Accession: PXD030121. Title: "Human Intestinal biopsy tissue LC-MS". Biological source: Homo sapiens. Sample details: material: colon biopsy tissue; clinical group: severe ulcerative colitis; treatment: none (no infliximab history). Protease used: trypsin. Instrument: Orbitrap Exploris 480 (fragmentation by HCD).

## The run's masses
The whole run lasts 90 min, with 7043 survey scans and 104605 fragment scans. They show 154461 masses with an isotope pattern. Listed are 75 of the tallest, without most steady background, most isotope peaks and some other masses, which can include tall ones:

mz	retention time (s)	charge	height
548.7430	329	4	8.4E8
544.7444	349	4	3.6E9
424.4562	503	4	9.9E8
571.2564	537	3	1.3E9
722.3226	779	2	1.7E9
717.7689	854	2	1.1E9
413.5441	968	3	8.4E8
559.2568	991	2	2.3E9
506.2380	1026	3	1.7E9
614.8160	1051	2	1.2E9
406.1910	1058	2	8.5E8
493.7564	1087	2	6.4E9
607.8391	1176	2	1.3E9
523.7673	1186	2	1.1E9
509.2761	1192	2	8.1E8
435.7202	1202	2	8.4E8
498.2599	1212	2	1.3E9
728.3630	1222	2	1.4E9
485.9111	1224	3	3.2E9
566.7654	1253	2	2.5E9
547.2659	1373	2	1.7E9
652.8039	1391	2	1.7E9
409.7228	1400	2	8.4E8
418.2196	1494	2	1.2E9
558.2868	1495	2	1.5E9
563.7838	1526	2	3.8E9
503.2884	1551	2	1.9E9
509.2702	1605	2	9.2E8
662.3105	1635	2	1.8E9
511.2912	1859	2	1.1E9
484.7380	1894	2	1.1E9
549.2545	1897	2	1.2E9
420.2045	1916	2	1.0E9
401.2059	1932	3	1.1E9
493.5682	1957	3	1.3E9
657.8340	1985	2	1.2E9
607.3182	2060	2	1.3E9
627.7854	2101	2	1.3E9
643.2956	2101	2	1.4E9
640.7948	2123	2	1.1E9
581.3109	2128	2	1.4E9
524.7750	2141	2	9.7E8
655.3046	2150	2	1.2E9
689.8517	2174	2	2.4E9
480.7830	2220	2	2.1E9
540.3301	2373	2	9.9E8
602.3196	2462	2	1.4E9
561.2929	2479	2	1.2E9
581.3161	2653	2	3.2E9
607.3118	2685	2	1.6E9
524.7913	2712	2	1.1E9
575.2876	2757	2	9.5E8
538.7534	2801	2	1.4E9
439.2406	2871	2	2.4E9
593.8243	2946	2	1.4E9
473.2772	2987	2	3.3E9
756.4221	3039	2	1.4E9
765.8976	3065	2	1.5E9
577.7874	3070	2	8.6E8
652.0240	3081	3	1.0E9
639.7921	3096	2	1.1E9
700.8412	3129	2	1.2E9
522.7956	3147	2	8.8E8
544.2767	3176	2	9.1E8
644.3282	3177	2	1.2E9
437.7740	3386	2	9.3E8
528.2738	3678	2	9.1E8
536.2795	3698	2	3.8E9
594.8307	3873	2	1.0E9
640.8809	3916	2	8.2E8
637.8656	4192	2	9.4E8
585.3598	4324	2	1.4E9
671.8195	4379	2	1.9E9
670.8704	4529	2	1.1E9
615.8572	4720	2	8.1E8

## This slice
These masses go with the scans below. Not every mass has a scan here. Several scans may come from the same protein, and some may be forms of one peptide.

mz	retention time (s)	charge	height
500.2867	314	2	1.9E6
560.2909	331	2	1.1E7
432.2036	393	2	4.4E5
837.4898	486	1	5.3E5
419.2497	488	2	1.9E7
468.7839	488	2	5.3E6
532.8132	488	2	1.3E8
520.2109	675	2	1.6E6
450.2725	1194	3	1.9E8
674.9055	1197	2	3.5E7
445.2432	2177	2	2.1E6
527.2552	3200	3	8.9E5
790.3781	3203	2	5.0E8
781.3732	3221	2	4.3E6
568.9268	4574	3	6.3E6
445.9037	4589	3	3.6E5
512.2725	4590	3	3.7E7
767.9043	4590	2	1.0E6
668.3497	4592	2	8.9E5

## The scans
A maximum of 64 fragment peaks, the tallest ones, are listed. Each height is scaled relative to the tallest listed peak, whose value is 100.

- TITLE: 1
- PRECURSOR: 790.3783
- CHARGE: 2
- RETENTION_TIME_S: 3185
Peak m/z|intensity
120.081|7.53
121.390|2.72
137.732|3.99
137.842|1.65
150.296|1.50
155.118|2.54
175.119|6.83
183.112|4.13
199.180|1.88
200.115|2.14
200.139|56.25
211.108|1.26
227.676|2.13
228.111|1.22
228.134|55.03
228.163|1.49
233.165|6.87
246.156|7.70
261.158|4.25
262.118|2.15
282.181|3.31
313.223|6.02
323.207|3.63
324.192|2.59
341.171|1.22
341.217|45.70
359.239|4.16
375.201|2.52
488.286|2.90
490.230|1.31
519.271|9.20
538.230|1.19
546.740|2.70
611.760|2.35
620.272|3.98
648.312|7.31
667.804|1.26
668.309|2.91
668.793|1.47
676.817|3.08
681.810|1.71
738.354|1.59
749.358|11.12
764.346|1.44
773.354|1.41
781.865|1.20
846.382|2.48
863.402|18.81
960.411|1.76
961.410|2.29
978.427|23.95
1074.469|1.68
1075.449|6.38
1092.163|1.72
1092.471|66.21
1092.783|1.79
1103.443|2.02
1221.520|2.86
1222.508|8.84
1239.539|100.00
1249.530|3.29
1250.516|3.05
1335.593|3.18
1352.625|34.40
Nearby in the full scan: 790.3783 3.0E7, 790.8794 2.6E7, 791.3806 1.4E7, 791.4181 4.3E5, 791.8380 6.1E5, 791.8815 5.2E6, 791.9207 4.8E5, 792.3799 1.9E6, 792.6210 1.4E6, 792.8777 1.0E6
Identified fragments: y1+ +R at 175.12, y2+ +A at 246.16, y3+ +L at 359.24, y4+ +C[Carbamidomethyl] at 519.27, y5+ +E at 648.31, y6+ +T at 749.36, y7+ +N at 863.40, y8+ +D at 978.43, y9+ +N at 1092.47, y9++ at 546.74, y10+ +F at 1239.54, y10++ at 620.27, y11+ +L at 1352.63, y11++ at 676.82, b2+ +NL at 228.13, b3+ +L at 341.22, b4+ +F at 488.29, b10+ at 1221.52, y7-NH3+ at 846.38, y8-H2O+ at 960.41, y8-NH3+ at 961.41, y9-H2O+ at 1074.47, y9-NH3+ at 1075.45, y9-NH3++ at 538.23, y10-NH3+ at 1222.51, y10-NH3++ at 611.76, y11-NH3+ at 1335.59, y11-H2O++ at 667.80, y11-NH3++ at 668.31, b2-NH3+ at 211.11, b3-H2O+ at 323.21, b3-NH3+ at 324.19, a2+ at 200.14, a3+ at 313.22, p-NH3++ at 781.87, int. LF-CO at 233.17, int. LF at 261.16, int. FN at 262.12, int. LFN at 375.20, int. LFND at 490.23, F immonium at 120.08
Hits: {"NLLFNDNTEC[Carbamidomethyl]LAR": "secure"}

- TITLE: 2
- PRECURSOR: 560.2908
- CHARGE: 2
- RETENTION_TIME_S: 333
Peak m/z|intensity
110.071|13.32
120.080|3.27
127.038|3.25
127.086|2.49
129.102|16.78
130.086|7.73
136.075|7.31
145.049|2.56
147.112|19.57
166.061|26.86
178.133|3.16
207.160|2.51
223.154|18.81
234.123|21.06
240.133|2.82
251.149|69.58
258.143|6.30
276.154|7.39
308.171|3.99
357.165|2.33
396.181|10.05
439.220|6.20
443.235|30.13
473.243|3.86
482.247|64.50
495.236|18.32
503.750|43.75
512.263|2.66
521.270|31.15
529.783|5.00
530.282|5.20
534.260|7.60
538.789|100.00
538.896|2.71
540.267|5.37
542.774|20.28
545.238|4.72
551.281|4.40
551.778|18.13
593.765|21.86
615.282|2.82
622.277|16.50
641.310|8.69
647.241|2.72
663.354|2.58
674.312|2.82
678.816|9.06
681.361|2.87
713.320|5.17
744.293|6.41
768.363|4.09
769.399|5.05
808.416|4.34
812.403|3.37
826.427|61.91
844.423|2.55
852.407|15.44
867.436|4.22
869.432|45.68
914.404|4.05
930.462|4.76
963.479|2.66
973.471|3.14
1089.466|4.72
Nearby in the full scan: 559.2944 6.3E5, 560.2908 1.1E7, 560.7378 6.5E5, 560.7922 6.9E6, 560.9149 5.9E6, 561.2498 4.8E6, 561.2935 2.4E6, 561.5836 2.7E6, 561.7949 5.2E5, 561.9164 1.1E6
Identified fragments: y1+ +K at 147.11, y2+ +E at 276.15, y3+ +Y at 439.22, y4+ +T at 540.27, y5+ +T at 641.31, y6+ +K[Carbamyl] at 812.40, y7+ +G at 869.43, y8++ +H at 503.75, b2+ +LH at 251.15, b3+ +G at 308.17, b6+ +K[Carbamyl]TT at 681.36, b7+ +Y at 844.42, b8+ +E at 973.47, y1-H2O+ at 129.10, y1-NH3+ at 130.09, y2-H2O+ at 258.14, y7-NH3+ at 852.41, y8-NH3++ at 495.24, b6-H2O+ at 663.35, b7-H2O+ at 826.43, a2+ at 223.15, p-H2O++ at 551.28, p-NH3++ at 551.78, H immonium at 110.07, Y immonium at 136.08
Hits: {"LHGK[Carbamyl]TTYEK": "probable"}

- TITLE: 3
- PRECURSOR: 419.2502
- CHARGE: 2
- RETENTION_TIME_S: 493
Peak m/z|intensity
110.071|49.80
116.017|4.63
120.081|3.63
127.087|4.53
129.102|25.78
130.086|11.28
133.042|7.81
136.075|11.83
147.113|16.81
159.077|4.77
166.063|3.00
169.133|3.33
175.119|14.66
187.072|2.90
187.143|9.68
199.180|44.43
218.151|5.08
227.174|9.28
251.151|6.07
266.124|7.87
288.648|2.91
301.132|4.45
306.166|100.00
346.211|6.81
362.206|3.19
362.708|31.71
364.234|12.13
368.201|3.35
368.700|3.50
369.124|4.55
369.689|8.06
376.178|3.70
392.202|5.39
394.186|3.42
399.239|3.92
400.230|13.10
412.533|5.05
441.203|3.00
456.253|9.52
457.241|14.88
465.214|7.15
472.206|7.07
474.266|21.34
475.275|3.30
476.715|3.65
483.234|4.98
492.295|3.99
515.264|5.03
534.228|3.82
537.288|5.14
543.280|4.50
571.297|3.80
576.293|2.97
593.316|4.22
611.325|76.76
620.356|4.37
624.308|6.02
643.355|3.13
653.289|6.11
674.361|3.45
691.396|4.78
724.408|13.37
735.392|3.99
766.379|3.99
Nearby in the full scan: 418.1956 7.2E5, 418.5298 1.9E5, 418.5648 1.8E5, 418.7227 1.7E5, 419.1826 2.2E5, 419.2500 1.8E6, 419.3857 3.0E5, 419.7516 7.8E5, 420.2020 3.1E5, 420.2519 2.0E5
Identified fragments: y1+ +K at 147.11, y2+ +A at 218.15, y3+ +Q at 346.21, y4+ +Q at 474.27, y5+ +H at 611.33, y5++ at 306.17, y6+ +L at 724.41, y6++ at 362.71, b2+ +LL at 227.17, b3+ +H at 364.23, b4+ +Q at 492.30, b5+ +Q at 620.36, b6+ +A at 691.40, y1-H2O+ at 129.10, y1-NH3+ at 130.09, y4-H2O+ at 456.25, y4-NH3+ at 457.24, b4-NH3+ at 475.28, b6-NH3+ at 674.36, a2+ at 199.18, int. LH at 251.15, int. HQ at 266.12, int. HQQ at 394.19, H immonium at 110.07
Hits: {"LLHQQAK": "secure"}

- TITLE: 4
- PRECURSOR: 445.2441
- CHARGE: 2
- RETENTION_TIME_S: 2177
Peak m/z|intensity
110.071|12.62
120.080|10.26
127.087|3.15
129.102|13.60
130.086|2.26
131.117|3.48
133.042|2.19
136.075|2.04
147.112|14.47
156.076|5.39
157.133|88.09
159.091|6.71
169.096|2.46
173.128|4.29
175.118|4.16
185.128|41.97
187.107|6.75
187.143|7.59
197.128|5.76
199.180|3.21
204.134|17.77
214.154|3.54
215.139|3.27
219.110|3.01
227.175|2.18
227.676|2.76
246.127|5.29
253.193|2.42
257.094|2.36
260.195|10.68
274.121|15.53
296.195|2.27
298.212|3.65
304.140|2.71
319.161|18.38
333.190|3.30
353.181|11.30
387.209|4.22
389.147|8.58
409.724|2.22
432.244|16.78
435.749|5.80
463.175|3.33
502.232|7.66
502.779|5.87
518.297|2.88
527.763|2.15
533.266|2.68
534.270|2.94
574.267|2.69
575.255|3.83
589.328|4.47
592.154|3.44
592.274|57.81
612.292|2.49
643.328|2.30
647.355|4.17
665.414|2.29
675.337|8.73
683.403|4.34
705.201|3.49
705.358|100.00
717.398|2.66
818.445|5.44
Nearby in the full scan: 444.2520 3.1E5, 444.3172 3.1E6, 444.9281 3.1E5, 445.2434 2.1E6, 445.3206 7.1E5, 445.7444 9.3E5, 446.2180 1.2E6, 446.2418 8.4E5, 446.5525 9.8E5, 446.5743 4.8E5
Identified fragments: y1+ +K at 147.11, y2+ +G at 204.13, y3+ +D at 319.16, y4+ +L at 432.24, y5+ +C[Carbamidomethyl] at 592.27, y6+ +L at 705.36, y6++ at 353.18, y7+ +L at 818.45, y7++ at 409.72, b2+ +AL at 185.13, b3+ +L at 298.21, y1-H2O+ at 129.10, y1-NH3+ at 130.09, y2-NH3+ at 187.11, y5-H2O+ at 574.27, a2+ at 157.13, int. LL-CO at 199.18, int. LL at 227.18, int. LC[Carbamidomethyl]-CO at 246.13, int. LC[Carbamidomethyl] at 274.12, int. C[Carbamidomethyl]LD at 389.15, int. LC[Carbamidomethyl]LD at 502.23, C(cam) immonium at 133.04
Hits: {"ALLC[Carbamidomethyl]LDGK": "secure"}

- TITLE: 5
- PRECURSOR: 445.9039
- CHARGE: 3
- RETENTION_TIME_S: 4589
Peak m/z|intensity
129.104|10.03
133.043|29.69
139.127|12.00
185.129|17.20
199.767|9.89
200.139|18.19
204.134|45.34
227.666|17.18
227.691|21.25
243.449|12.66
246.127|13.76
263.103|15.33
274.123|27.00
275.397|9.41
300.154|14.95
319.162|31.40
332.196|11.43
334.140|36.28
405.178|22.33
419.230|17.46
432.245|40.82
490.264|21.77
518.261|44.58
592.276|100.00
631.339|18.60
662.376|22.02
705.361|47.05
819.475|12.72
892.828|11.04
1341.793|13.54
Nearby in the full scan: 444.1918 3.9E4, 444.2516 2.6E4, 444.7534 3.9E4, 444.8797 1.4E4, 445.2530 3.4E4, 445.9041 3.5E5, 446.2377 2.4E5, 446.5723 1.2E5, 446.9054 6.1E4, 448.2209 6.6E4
Relative to scan 4, the neutral mass is about 446.22 Da heavier. Shared peaks include scan 4's y2+, y3+, y4+, y5+ and y6+. Moved by the same mass: that scan's b2+ to 631.34 (b6+ here).
Identified fragments: y2+ +GK at 204.13, y3+ +D at 319.16, y4+ +L at 432.25, y5+ +C[Carbamidomethyl] at 592.28, y6+ +L at 705.36, b2+ +LA at 185.13, b3+ +D at 300.15, b5+ +FA at 518.26, b6+ +L at 631.34, y1-H2O+ at 129.10, a5+ at 490.26, int. LC[Carbamidomethyl]-CO at 246.13, int. DF at 263.10, int. LC[Carbamidomethyl] at 274.12, int. FAL at 332.20, int. ADF at 334.14, int. ADFA at 405.18, C(cam) immonium at 133.04
Hits: {"LADFALLC[Carbamidomethyl]LDGK": "secure"}

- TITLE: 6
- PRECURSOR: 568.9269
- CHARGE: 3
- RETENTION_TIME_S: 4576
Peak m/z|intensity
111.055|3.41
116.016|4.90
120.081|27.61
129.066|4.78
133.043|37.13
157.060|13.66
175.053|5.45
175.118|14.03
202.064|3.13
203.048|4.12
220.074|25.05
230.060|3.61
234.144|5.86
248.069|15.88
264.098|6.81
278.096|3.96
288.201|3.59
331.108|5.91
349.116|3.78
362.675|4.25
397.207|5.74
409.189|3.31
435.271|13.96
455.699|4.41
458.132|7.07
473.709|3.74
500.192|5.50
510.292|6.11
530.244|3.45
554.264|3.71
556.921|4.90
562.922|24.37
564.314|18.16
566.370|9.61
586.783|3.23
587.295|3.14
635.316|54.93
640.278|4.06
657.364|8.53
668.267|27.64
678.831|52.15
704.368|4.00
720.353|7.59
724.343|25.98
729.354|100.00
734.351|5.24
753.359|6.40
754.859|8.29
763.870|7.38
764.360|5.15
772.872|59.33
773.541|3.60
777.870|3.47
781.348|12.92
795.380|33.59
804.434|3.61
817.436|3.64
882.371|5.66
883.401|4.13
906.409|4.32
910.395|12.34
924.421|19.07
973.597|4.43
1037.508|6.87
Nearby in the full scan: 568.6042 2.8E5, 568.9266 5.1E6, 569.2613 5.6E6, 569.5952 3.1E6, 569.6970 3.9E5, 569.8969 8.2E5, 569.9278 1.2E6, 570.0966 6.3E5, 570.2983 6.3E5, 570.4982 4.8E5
Identified fragments: no ion series assigned
Hits: no confident match

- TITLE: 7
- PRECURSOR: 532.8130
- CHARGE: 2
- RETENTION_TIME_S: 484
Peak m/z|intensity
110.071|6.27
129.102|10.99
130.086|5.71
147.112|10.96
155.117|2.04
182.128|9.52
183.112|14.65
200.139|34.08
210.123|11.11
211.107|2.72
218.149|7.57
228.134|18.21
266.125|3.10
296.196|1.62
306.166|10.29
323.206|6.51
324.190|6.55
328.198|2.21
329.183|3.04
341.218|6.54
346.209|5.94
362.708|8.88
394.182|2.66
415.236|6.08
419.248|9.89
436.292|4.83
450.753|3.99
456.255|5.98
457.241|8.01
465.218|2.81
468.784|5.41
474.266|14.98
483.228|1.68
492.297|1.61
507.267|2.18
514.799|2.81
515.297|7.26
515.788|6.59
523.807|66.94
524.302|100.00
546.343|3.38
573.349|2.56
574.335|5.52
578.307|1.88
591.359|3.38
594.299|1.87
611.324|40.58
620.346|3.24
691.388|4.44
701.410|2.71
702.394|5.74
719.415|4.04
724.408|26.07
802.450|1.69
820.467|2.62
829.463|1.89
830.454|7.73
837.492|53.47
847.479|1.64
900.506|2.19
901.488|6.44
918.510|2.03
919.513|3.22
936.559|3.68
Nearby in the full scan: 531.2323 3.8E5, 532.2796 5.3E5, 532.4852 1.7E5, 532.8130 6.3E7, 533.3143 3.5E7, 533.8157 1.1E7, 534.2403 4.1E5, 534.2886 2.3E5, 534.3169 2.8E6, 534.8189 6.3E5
Against scan 3, the neutral mass is about 227.13 Da heavier. The two peak together, so the shorter may have broken off the longer in the ion source. Recurring here: scan 3's y1+, y2+, y3+, y4+, y5+, y5++, y6+ and y6++. Shifted by that mass: that scan's b3+ to 591.36 (b5+ here), b4+ to 719.42 (b6+ here), b5+ to 847.48 (b7+ here), b6+ to 918.51 (b8+ here).
Identified fragments: y1+ +K at 147.11, y2+ +A at 218.15, y3+ +Q at 346.21, y4+ +Q at 474.27, y5+ +H at 611.32, y5++ at 306.17, y6+ +L at 724.41, y6++ at 362.71, y7+ +L at 837.49, y7++ at 419.25, y8+ +V at 936.56, y8++ at 468.78, b2+ +QV at 228.13, b3+ +L at 341.22, b5+ +LH at 591.36, b6+ +Q at 719.42, b7+ +Q at 847.48, b8+ +A at 918.51, y1-H2O+ at 129.10, y1-NH3+ at 130.09, y3-H2O+ at 328.20, y3-NH3+ at 329.18, y4-H2O+ at 456.26, y4-NH3+ at 457.24, y5-NH3+ at 594.30, y7-NH3+ at 820.47, b2-H2O+ at 210.12, b2-NH3+ at 211.11, b3-H2O+ at 323.21, b3-NH3+ at 324.19, b4-H2O+ at 436.29, b5-H2O+ at 573.35, b5-NH3+ at 574.34, b6-H2O+ at 701.41, b6-NH3+ at 702.39, b7-H2O+ at 829.46, b7-NH3+ at 830.45, b7-H2O++ at 415.24, b8-H2O+ at 900.51, b8-NH3+ at 901.49, b8-H2O++ at 450.75, a2+ at 200.14, p-H2O++ at 523.81, p-NH3++ at 524.30, int. HQ at 266.13, int. HQQ at 394.18, int. HQQA at 465.22, int. LHQQ at 507.27, H immonium at 110.07
Hits: {"QVLLHQQAK": "secure"}

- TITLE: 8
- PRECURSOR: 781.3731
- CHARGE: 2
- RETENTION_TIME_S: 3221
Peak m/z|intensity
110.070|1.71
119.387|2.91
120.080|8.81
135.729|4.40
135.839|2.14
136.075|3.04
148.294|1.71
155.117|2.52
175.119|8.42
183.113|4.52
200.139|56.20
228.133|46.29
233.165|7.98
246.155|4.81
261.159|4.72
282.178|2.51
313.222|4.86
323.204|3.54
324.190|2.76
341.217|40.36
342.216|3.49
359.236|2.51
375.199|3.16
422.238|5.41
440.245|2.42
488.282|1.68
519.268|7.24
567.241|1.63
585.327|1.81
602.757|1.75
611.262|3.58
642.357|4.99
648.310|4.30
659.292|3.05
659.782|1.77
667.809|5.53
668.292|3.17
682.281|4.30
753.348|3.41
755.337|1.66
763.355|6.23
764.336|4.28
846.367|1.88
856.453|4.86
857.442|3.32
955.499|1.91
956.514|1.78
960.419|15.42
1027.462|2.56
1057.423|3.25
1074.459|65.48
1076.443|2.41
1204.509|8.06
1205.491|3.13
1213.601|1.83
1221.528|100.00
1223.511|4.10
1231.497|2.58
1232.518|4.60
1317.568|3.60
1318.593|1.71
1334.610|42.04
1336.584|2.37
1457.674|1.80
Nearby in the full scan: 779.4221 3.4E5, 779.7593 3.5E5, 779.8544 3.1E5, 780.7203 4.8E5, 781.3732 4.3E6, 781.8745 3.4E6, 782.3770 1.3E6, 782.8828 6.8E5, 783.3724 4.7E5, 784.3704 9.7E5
Compared with scan 1, this peptide measures about 18.01 Da lighter. Recurring here: scan 1's b2+, b3+, b4+, y1+, y2+, y3+, y4+ and y5+. Moved by the same mass, divided by the ion's charge: scan 1's y8+ to 960.42, y9+ to 1074.46, y10+ to 1221.53, y10++ to 611.26, y11+ to 1334.61.
Identified fragments: y1+ +R at 175.12, y2+ +A at 246.16, y3+ +L at 359.24, y4+ +C[Carbamidomethyl] at 519.27, y5+ +E at 648.31, y8+ +D[Dehydrated]NT at 960.42, y9+ +N at 1074.46, y10+ +F at 1221.53, y10++ at 611.26, y11+ +L at 1334.61, y11++ at 667.81, b2+ +NL at 228.13, b3+ +L at 341.22, b4+ +F at 488.28, y3-NH3+ at 342.22, y7-NH3+ at 846.37, y9-NH3+ at 1057.42, y10-NH3+ at 1204.51, y10-NH3++ at 602.76, y11-NH3++ at 659.29, b3-H2O+ at 323.20, b3-NH3+ at 324.19, a2+ at 200.14, a3+ at 313.22, int. LF-CO at 233.17, int. LF at 261.16, int. LFN at 375.20, F immonium at 120.08
Hits: {"NLLFND[Dehydrated]NTEC[Carbamidomethyl]LAR": "favoured", "NLLFNDNT[Dehydrated]EC[Carbamidomethyl]LAR": "outside chance"}

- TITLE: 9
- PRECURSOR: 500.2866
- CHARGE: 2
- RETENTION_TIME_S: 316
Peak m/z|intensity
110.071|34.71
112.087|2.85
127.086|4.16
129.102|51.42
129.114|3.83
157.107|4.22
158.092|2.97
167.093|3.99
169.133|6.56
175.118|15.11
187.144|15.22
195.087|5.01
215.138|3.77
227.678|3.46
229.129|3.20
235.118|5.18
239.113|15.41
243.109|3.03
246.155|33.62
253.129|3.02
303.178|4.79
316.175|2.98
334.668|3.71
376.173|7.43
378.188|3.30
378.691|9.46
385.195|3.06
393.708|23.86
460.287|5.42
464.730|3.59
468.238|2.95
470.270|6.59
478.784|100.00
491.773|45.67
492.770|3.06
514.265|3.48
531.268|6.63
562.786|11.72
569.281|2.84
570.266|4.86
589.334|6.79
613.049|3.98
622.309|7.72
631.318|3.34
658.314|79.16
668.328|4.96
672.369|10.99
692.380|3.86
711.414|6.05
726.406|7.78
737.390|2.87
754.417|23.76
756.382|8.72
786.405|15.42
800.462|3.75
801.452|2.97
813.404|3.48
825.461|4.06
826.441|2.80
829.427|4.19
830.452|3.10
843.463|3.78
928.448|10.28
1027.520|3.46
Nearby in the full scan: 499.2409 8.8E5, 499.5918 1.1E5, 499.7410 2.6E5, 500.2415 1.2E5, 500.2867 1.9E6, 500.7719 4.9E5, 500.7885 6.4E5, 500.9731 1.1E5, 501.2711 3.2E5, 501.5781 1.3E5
Identified fragments: y1+ +R at 175.12, y2+ +A at 246.16, y6+ at 672.37, y7+ +K[Carbamyl] at 843.46, b6+ at 754.42, b7+ +A at 825.46, y1-H2O+ at 157.11, y1-NH3+ at 158.09, y2-NH3+ at 229.13, y7-NH3+ at 826.44, b6-NH3+ at 737.39, a1+ at 129.11, p-NH3++ at 491.77, R-NH3 immonium at 112.09
Hits: {"RK[Carbamyl]PVTEAR": "probable"}

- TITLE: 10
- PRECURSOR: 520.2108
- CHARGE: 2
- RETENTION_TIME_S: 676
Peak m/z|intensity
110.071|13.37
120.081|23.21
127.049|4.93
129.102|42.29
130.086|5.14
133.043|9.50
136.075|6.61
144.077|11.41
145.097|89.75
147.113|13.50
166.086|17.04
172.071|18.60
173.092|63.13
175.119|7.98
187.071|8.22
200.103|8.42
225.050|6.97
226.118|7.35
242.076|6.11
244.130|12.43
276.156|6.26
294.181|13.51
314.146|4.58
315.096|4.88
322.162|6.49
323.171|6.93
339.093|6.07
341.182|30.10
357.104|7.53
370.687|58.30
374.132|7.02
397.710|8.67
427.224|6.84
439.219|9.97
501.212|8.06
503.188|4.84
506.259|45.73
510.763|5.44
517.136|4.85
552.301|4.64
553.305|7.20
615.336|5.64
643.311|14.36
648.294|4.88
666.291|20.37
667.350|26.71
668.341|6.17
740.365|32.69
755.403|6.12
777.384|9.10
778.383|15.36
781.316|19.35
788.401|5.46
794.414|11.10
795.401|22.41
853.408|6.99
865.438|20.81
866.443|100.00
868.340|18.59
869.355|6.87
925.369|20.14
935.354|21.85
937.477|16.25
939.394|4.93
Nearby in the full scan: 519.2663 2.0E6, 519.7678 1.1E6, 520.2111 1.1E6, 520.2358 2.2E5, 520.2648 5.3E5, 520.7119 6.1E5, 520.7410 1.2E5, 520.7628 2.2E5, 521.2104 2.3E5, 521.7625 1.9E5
Identified fragments: y1+ +F at 166.09, y2+ +K at 294.18, y4+ +PD at 506.26, y5+ +C[Carbamidomethyl] at 666.29, y6+ +D at 781.32, y7+ +S at 868.34, y8+ +G at 925.37, b2+ +NG at 172.07, b4+ +SD at 374.13, b3-NH3+ at 242.08, b4-NH3+ at 357.10, b5-NH3+ at 517.14, a2+ at 144.08, int. PDK at 341.18, int. C[Carbamidomethyl]PDK at 501.21, F immonium at 120.08, C(cam) immonium at 133.04
Hits: {"NGSDC[Carbamidomethyl]PDKF": "secure"}

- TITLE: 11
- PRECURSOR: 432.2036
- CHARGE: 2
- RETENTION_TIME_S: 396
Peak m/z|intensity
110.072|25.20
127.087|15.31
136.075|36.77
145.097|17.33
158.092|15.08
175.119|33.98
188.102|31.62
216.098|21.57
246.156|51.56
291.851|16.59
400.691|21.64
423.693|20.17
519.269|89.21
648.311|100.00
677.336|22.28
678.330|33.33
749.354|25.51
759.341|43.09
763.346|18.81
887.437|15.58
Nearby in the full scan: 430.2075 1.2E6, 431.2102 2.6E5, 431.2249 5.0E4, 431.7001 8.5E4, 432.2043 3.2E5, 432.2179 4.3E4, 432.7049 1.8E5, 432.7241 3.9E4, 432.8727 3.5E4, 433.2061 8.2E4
Against scan 1, the neutral mass is about 716.35 Da lighter. The peaks in common include that scan's y1+, y2+, y4+, y5+ and y6+.
Identified fragments: y1+ +R at 175.12, y2+ +A at 246.16, y4+ +C[Carbamidomethyl]L at 519.27, y5+ +E at 648.31, y6+ +T at 749.35, b2+ +NT at 216.10, y1-NH3+ at 158.09, a2+ at 188.10, p-NH3++ at 423.69
Hits: {"NTEC[Carbamidomethyl]LAR": "secure"}

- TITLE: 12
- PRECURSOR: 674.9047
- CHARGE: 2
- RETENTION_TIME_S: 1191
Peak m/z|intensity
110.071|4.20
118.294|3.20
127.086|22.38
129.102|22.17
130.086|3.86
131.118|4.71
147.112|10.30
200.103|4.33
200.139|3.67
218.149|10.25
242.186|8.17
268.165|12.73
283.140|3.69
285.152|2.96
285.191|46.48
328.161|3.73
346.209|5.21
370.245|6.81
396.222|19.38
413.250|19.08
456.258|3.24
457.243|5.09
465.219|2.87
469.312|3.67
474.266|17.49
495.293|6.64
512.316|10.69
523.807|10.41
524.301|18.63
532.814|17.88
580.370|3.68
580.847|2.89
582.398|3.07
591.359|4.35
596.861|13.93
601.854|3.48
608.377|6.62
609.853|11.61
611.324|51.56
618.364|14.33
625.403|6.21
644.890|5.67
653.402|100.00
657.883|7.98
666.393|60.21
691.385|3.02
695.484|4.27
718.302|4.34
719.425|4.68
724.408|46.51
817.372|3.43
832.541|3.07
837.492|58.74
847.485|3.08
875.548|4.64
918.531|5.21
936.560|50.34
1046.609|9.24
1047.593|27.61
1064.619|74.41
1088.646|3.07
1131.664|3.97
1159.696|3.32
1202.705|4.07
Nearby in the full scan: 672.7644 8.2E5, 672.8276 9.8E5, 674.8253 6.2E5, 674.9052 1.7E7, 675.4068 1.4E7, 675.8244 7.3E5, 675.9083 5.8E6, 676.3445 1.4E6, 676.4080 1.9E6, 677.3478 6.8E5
Relative to scan 7, the neutral mass is about 284.18 Da heavier. Shared peaks include scan 7's y1+, y2+, y3+, y4+, y5+, y6+, y7+ and y8+. Shifted by that mass: scan 7's b2+ to 512.32 (b4+ here), b3+ to 625.40 (b5+ here), b5+ to 875.55 (b7+ here), b7+ to 1131.66 (b9+ here), b8+ to 1202.71 (b10+ here).
Identified fragments: y1+ +K at 147.11, y2+ +A at 218.15, y3+ +Q at 346.21, y4+ +Q at 474.27, y5+ +H at 611.32, y6+ +L at 724.41, y7+ +L at 837.49, y8+ +V at 936.56, y9+ +Q at 1064.62, y9++ at 532.81, y10++ +K[Carbamyl] at 618.36, b2+ +LK[Carbamyl] at 285.19, b3+ +Q at 413.25, b4+ +V at 512.32, b5+ +L at 625.40, b7+ +LH at 875.55, b9+ +QQ at 1131.66, b10+ +A at 1202.71, b10++ at 601.85, y1-H2O+ at 129.10, y1-NH3+ at 130.09, y2-H2O+ at 200.14, y4-H2O+ at 456.26, y4-NH3+ at 457.24, y9-NH3+ at 1047.59, y9-NH3++ at 524.30, y10-NH3++ at 609.85, b2-NH3+ at 268.17, b3-NH3+ at 396.22, b4-NH3+ at 495.29, b5-NH3+ at 608.38, p-NH3++ at 666.39, int. QA at 200.10, int. QQA at 328.16, int. HQQA at 465.22, H immonium at 110.07
Hits: {"LK[Carbamyl]QVLLHQQAK": "probable"}

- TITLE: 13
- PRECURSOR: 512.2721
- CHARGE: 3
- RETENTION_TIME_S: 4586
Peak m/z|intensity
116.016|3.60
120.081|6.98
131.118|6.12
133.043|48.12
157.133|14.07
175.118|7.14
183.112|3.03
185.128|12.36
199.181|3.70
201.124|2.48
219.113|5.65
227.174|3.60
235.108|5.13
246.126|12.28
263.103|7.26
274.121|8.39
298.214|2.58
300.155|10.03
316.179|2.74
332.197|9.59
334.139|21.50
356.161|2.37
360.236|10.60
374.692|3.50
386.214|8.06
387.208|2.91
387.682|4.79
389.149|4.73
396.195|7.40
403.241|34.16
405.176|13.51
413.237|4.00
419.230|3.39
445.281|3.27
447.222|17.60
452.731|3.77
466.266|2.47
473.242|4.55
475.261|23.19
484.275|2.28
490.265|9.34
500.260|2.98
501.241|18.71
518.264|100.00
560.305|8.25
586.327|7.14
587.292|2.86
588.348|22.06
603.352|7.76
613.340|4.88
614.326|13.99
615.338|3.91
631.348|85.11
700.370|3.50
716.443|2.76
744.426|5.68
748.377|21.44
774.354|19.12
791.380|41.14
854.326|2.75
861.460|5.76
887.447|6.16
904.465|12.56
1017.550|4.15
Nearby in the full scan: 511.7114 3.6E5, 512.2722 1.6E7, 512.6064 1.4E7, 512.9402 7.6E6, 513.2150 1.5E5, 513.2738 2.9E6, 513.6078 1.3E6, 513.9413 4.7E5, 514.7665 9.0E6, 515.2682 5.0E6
Compared with scan 5, this peptide measures about 199.10 Da heavier. Recurring here: that scan's b2+, b3+, b5+ and b6+. Shifted by that mass: that scan's y2+ to 403.24 (y3+ here), y5+ to 791.38 (y6+ here).
Identified fragments: y1+ +R at 175.12, y3+ +GK[Carbamyl] at 403.24, y5++ +LD at 316.18, y6+ +C[Carbamidomethyl] at 791.38, y6++ at 396.20, y7++ +L at 452.73, b2+ +LA at 185.13, b3+ +D at 300.16, b4+ +F at 447.22, b5+ +A at 518.26, b6+ +L at 631.35, b7+ +L at 744.43, b8+ +C[Carbamidomethyl] at 904.47, b9+ +L at 1017.55, y3-NH3+ at 386.21, y4-H2O+ at 500.26, y4-NH3+ at 501.24, y5-NH3+ at 614.33, y6-NH3+ at 774.35, y6-NH3++ at 387.68, y7-NH3+ at 887.45, b6-H2O+ at 613.34, a2+ at 157.13, a4+ at 419.23, a5+ at 490.27, a6+ at 603.35, int. LL-CO at 199.18, int. FA at 219.11, int. LL at 227.17, int. DF-CO at 235.11, int. LC[Carbamidomethyl]-CO at 246.13, int. DF at 263.10, int. LC[Carbamidomethyl] at 274.12, int. ALL at 298.21, int. FAL at 332.20, int. ADF at 334.14, int. LLC[Carbamidomethyl] at 387.21, int. C[Carbamidomethyl]LD at 389.15, int. ADFA at 405.18, int. FALL at 445.28, F immonium at 120.08, C(cam) immonium at 133.04
Hits: {"LADFALLC[Carbamidomethyl]LDGK[Carbamyl]R": "probable"}

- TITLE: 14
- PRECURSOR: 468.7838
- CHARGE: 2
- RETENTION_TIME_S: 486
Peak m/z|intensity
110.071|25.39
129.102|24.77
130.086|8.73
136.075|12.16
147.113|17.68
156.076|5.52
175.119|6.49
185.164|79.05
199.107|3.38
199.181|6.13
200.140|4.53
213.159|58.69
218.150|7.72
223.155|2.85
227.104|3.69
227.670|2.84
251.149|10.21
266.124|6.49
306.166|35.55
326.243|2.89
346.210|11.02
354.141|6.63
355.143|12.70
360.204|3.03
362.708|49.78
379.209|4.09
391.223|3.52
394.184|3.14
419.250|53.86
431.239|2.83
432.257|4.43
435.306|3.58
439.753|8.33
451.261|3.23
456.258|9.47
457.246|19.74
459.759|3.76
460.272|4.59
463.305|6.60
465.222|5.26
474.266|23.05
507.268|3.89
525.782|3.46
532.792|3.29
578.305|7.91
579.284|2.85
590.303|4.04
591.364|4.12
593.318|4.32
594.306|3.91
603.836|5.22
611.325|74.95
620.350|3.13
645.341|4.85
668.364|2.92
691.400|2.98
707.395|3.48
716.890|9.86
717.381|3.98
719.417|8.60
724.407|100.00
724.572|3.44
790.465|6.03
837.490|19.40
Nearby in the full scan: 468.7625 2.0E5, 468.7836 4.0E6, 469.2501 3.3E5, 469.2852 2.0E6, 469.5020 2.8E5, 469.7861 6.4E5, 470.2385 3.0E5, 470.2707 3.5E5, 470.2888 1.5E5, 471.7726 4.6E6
Against scan 3, the neutral mass is about 99.07 Da heavier. The two peak together, so the shorter may have broken off the longer in the ion source. The peaks in common include that scan's y1+, y2+, y3+, y4+, y5+, y5++, y6+ and y6++. Moved by the same mass: that scan's b2+ to 326.24 (b3+ here), b3+ to 463.31 (b4+ here), b4+ to 591.36 (b5+ here), b5+ to 719.42 (b6+ here).
Identified fragments: y1+ +K at 147.11, y2+ +A at 218.15, y3+ +Q at 346.21, y4+ +Q at 474.27, y5+ +H at 611.33, y5++ at 306.17, y6+ +L at 724.41, y6++ at 362.71, y7+ +L at 837.49, y7++ at 419.25, b2+ +VL at 213.16, b3+ +L at 326.24, b4+ +H at 463.31, b5+ +Q at 591.36, b6+ +Q at 719.42, y1-H2O+ at 129.10, y1-NH3+ at 130.09, y2-H2O+ at 200.14, y4-H2O+ at 456.26, a2+ at 185.16, a4+ at 435.31, p-NH3++ at 460.27, int. LH-CO at 223.16, int. LH at 251.15, int. HQ at 266.12, int. LHQ at 379.21, int. HQQ at 394.18, int. HQQA at 465.22, int. LHQQ at 507.27, H immonium at 110.07
Hits: {"VLLHQQAK": "secure"}

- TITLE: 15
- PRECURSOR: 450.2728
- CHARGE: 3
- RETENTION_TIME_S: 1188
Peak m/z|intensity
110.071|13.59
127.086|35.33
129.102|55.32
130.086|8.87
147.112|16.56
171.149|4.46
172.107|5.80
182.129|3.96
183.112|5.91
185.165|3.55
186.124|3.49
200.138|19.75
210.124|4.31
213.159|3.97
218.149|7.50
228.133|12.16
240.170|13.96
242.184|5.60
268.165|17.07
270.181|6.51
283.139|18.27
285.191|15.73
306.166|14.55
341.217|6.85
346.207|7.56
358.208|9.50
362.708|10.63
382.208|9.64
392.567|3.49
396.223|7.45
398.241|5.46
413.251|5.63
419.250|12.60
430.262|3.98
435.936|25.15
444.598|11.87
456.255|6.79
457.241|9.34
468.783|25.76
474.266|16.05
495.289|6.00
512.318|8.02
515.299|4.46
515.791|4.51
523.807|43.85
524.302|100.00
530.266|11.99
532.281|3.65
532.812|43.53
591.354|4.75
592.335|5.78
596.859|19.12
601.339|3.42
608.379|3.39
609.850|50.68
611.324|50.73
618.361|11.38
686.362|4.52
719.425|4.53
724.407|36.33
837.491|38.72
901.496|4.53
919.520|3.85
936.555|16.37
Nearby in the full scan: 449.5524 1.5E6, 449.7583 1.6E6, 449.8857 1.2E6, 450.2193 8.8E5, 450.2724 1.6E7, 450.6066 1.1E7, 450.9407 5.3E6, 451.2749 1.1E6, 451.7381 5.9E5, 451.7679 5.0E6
Same neutral mass as scan 12, in a different charge state and at about the same time. Shared peaks include scan 12's y3+, y4+, y5+, y6+, y7+, y8+, y9++ and y10++.
Identified fragments: y1+ +K at 147.11, y2+ +A at 218.15, y3+ +Q at 346.21, y4+ +Q at 474.27, y5+ +H at 611.32, y5++ at 306.17, y6+ +L at 724.41, y6++ at 362.71, y7+ +L at 837.49, y7++ at 419.25, y8+ +V at 936.56, y8++ at 468.78, y9++ +Q at 532.81, y10++ +K[Carbamyl] at 618.36, b2+ +LK[Carbamyl] at 285.19, b3+ +Q at 413.25, b4+ +V at 512.32, y1-H2O+ at 129.10, y1-NH3+ at 130.09, y2-H2O+ at 200.14, y4-H2O+ at 456.26, y4-NH3+ at 457.24, y9-NH3++ at 524.30, y10-NH3++ at 609.85, b2-NH3+ at 268.17, b3-NH3+ at 396.22, b4-NH3+ at 495.29, b5-NH3+ at 608.38, p-NH3+++ at 444.60, int. VL-CO at 185.17, int. VL at 213.16, int. QV at 228.13, int. QVL at 341.22, H immonium at 110.07
Hits: {"LK[Carbamyl]QVLLHQQAK": "probable"}

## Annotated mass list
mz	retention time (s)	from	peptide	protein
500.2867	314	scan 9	RK[Carbamyl]PVTEAR	LTF
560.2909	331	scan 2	LHGK[Carbamyl]TTYEK	LTF
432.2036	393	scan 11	NTEC[Carbamidomethyl]LAR	LTF
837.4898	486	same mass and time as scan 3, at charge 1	LLHQQAK	LTF
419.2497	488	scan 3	LLHQQAK	LTF
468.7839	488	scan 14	VLLHQQAK	LTF
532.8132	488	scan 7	QVLLHQQAK	LTF
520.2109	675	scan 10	NGSDC[Carbamidomethyl]PDKF	LTF
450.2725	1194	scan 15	LK[Carbamyl]QVLLHQQAK	LTF
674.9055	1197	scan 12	LK[Carbamyl]QVLLHQQAK	LTF
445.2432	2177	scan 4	ALLC[Carbamidomethyl]LDGK	LTF
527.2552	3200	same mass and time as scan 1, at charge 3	NLLFNDNTEC[Carbamidomethyl]LAR	LTF
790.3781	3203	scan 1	NLLFNDNTEC[Carbamidomethyl]LAR	LTF
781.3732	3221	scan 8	NLLFND[Dehydrated]NTEC[Carbamidomethyl]LAR (site uncertain)	LTF
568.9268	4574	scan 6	unknown	-
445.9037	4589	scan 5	LADFALLC[Carbamidomethyl]LDGK	LTF
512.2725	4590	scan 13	LADFALLC[Carbamidomethyl]LDGK[Carbamyl]R	LTF
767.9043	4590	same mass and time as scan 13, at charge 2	LADFALLC[Carbamidomethyl]LDGK[Carbamyl]R	LTF
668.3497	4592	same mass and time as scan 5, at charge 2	LADFALLC[Carbamidomethyl]LDGK	LTF

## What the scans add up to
- Scans 1, 2, 3, 4, 5, 7, 8, 9, 10, 11, 12, 13, 14 and 15: 12 peptides of Lactotransferrin (LTF, P02788). These scans cover residues 587-606, 628-638, 642-650 and 659-680 of its 710 residues.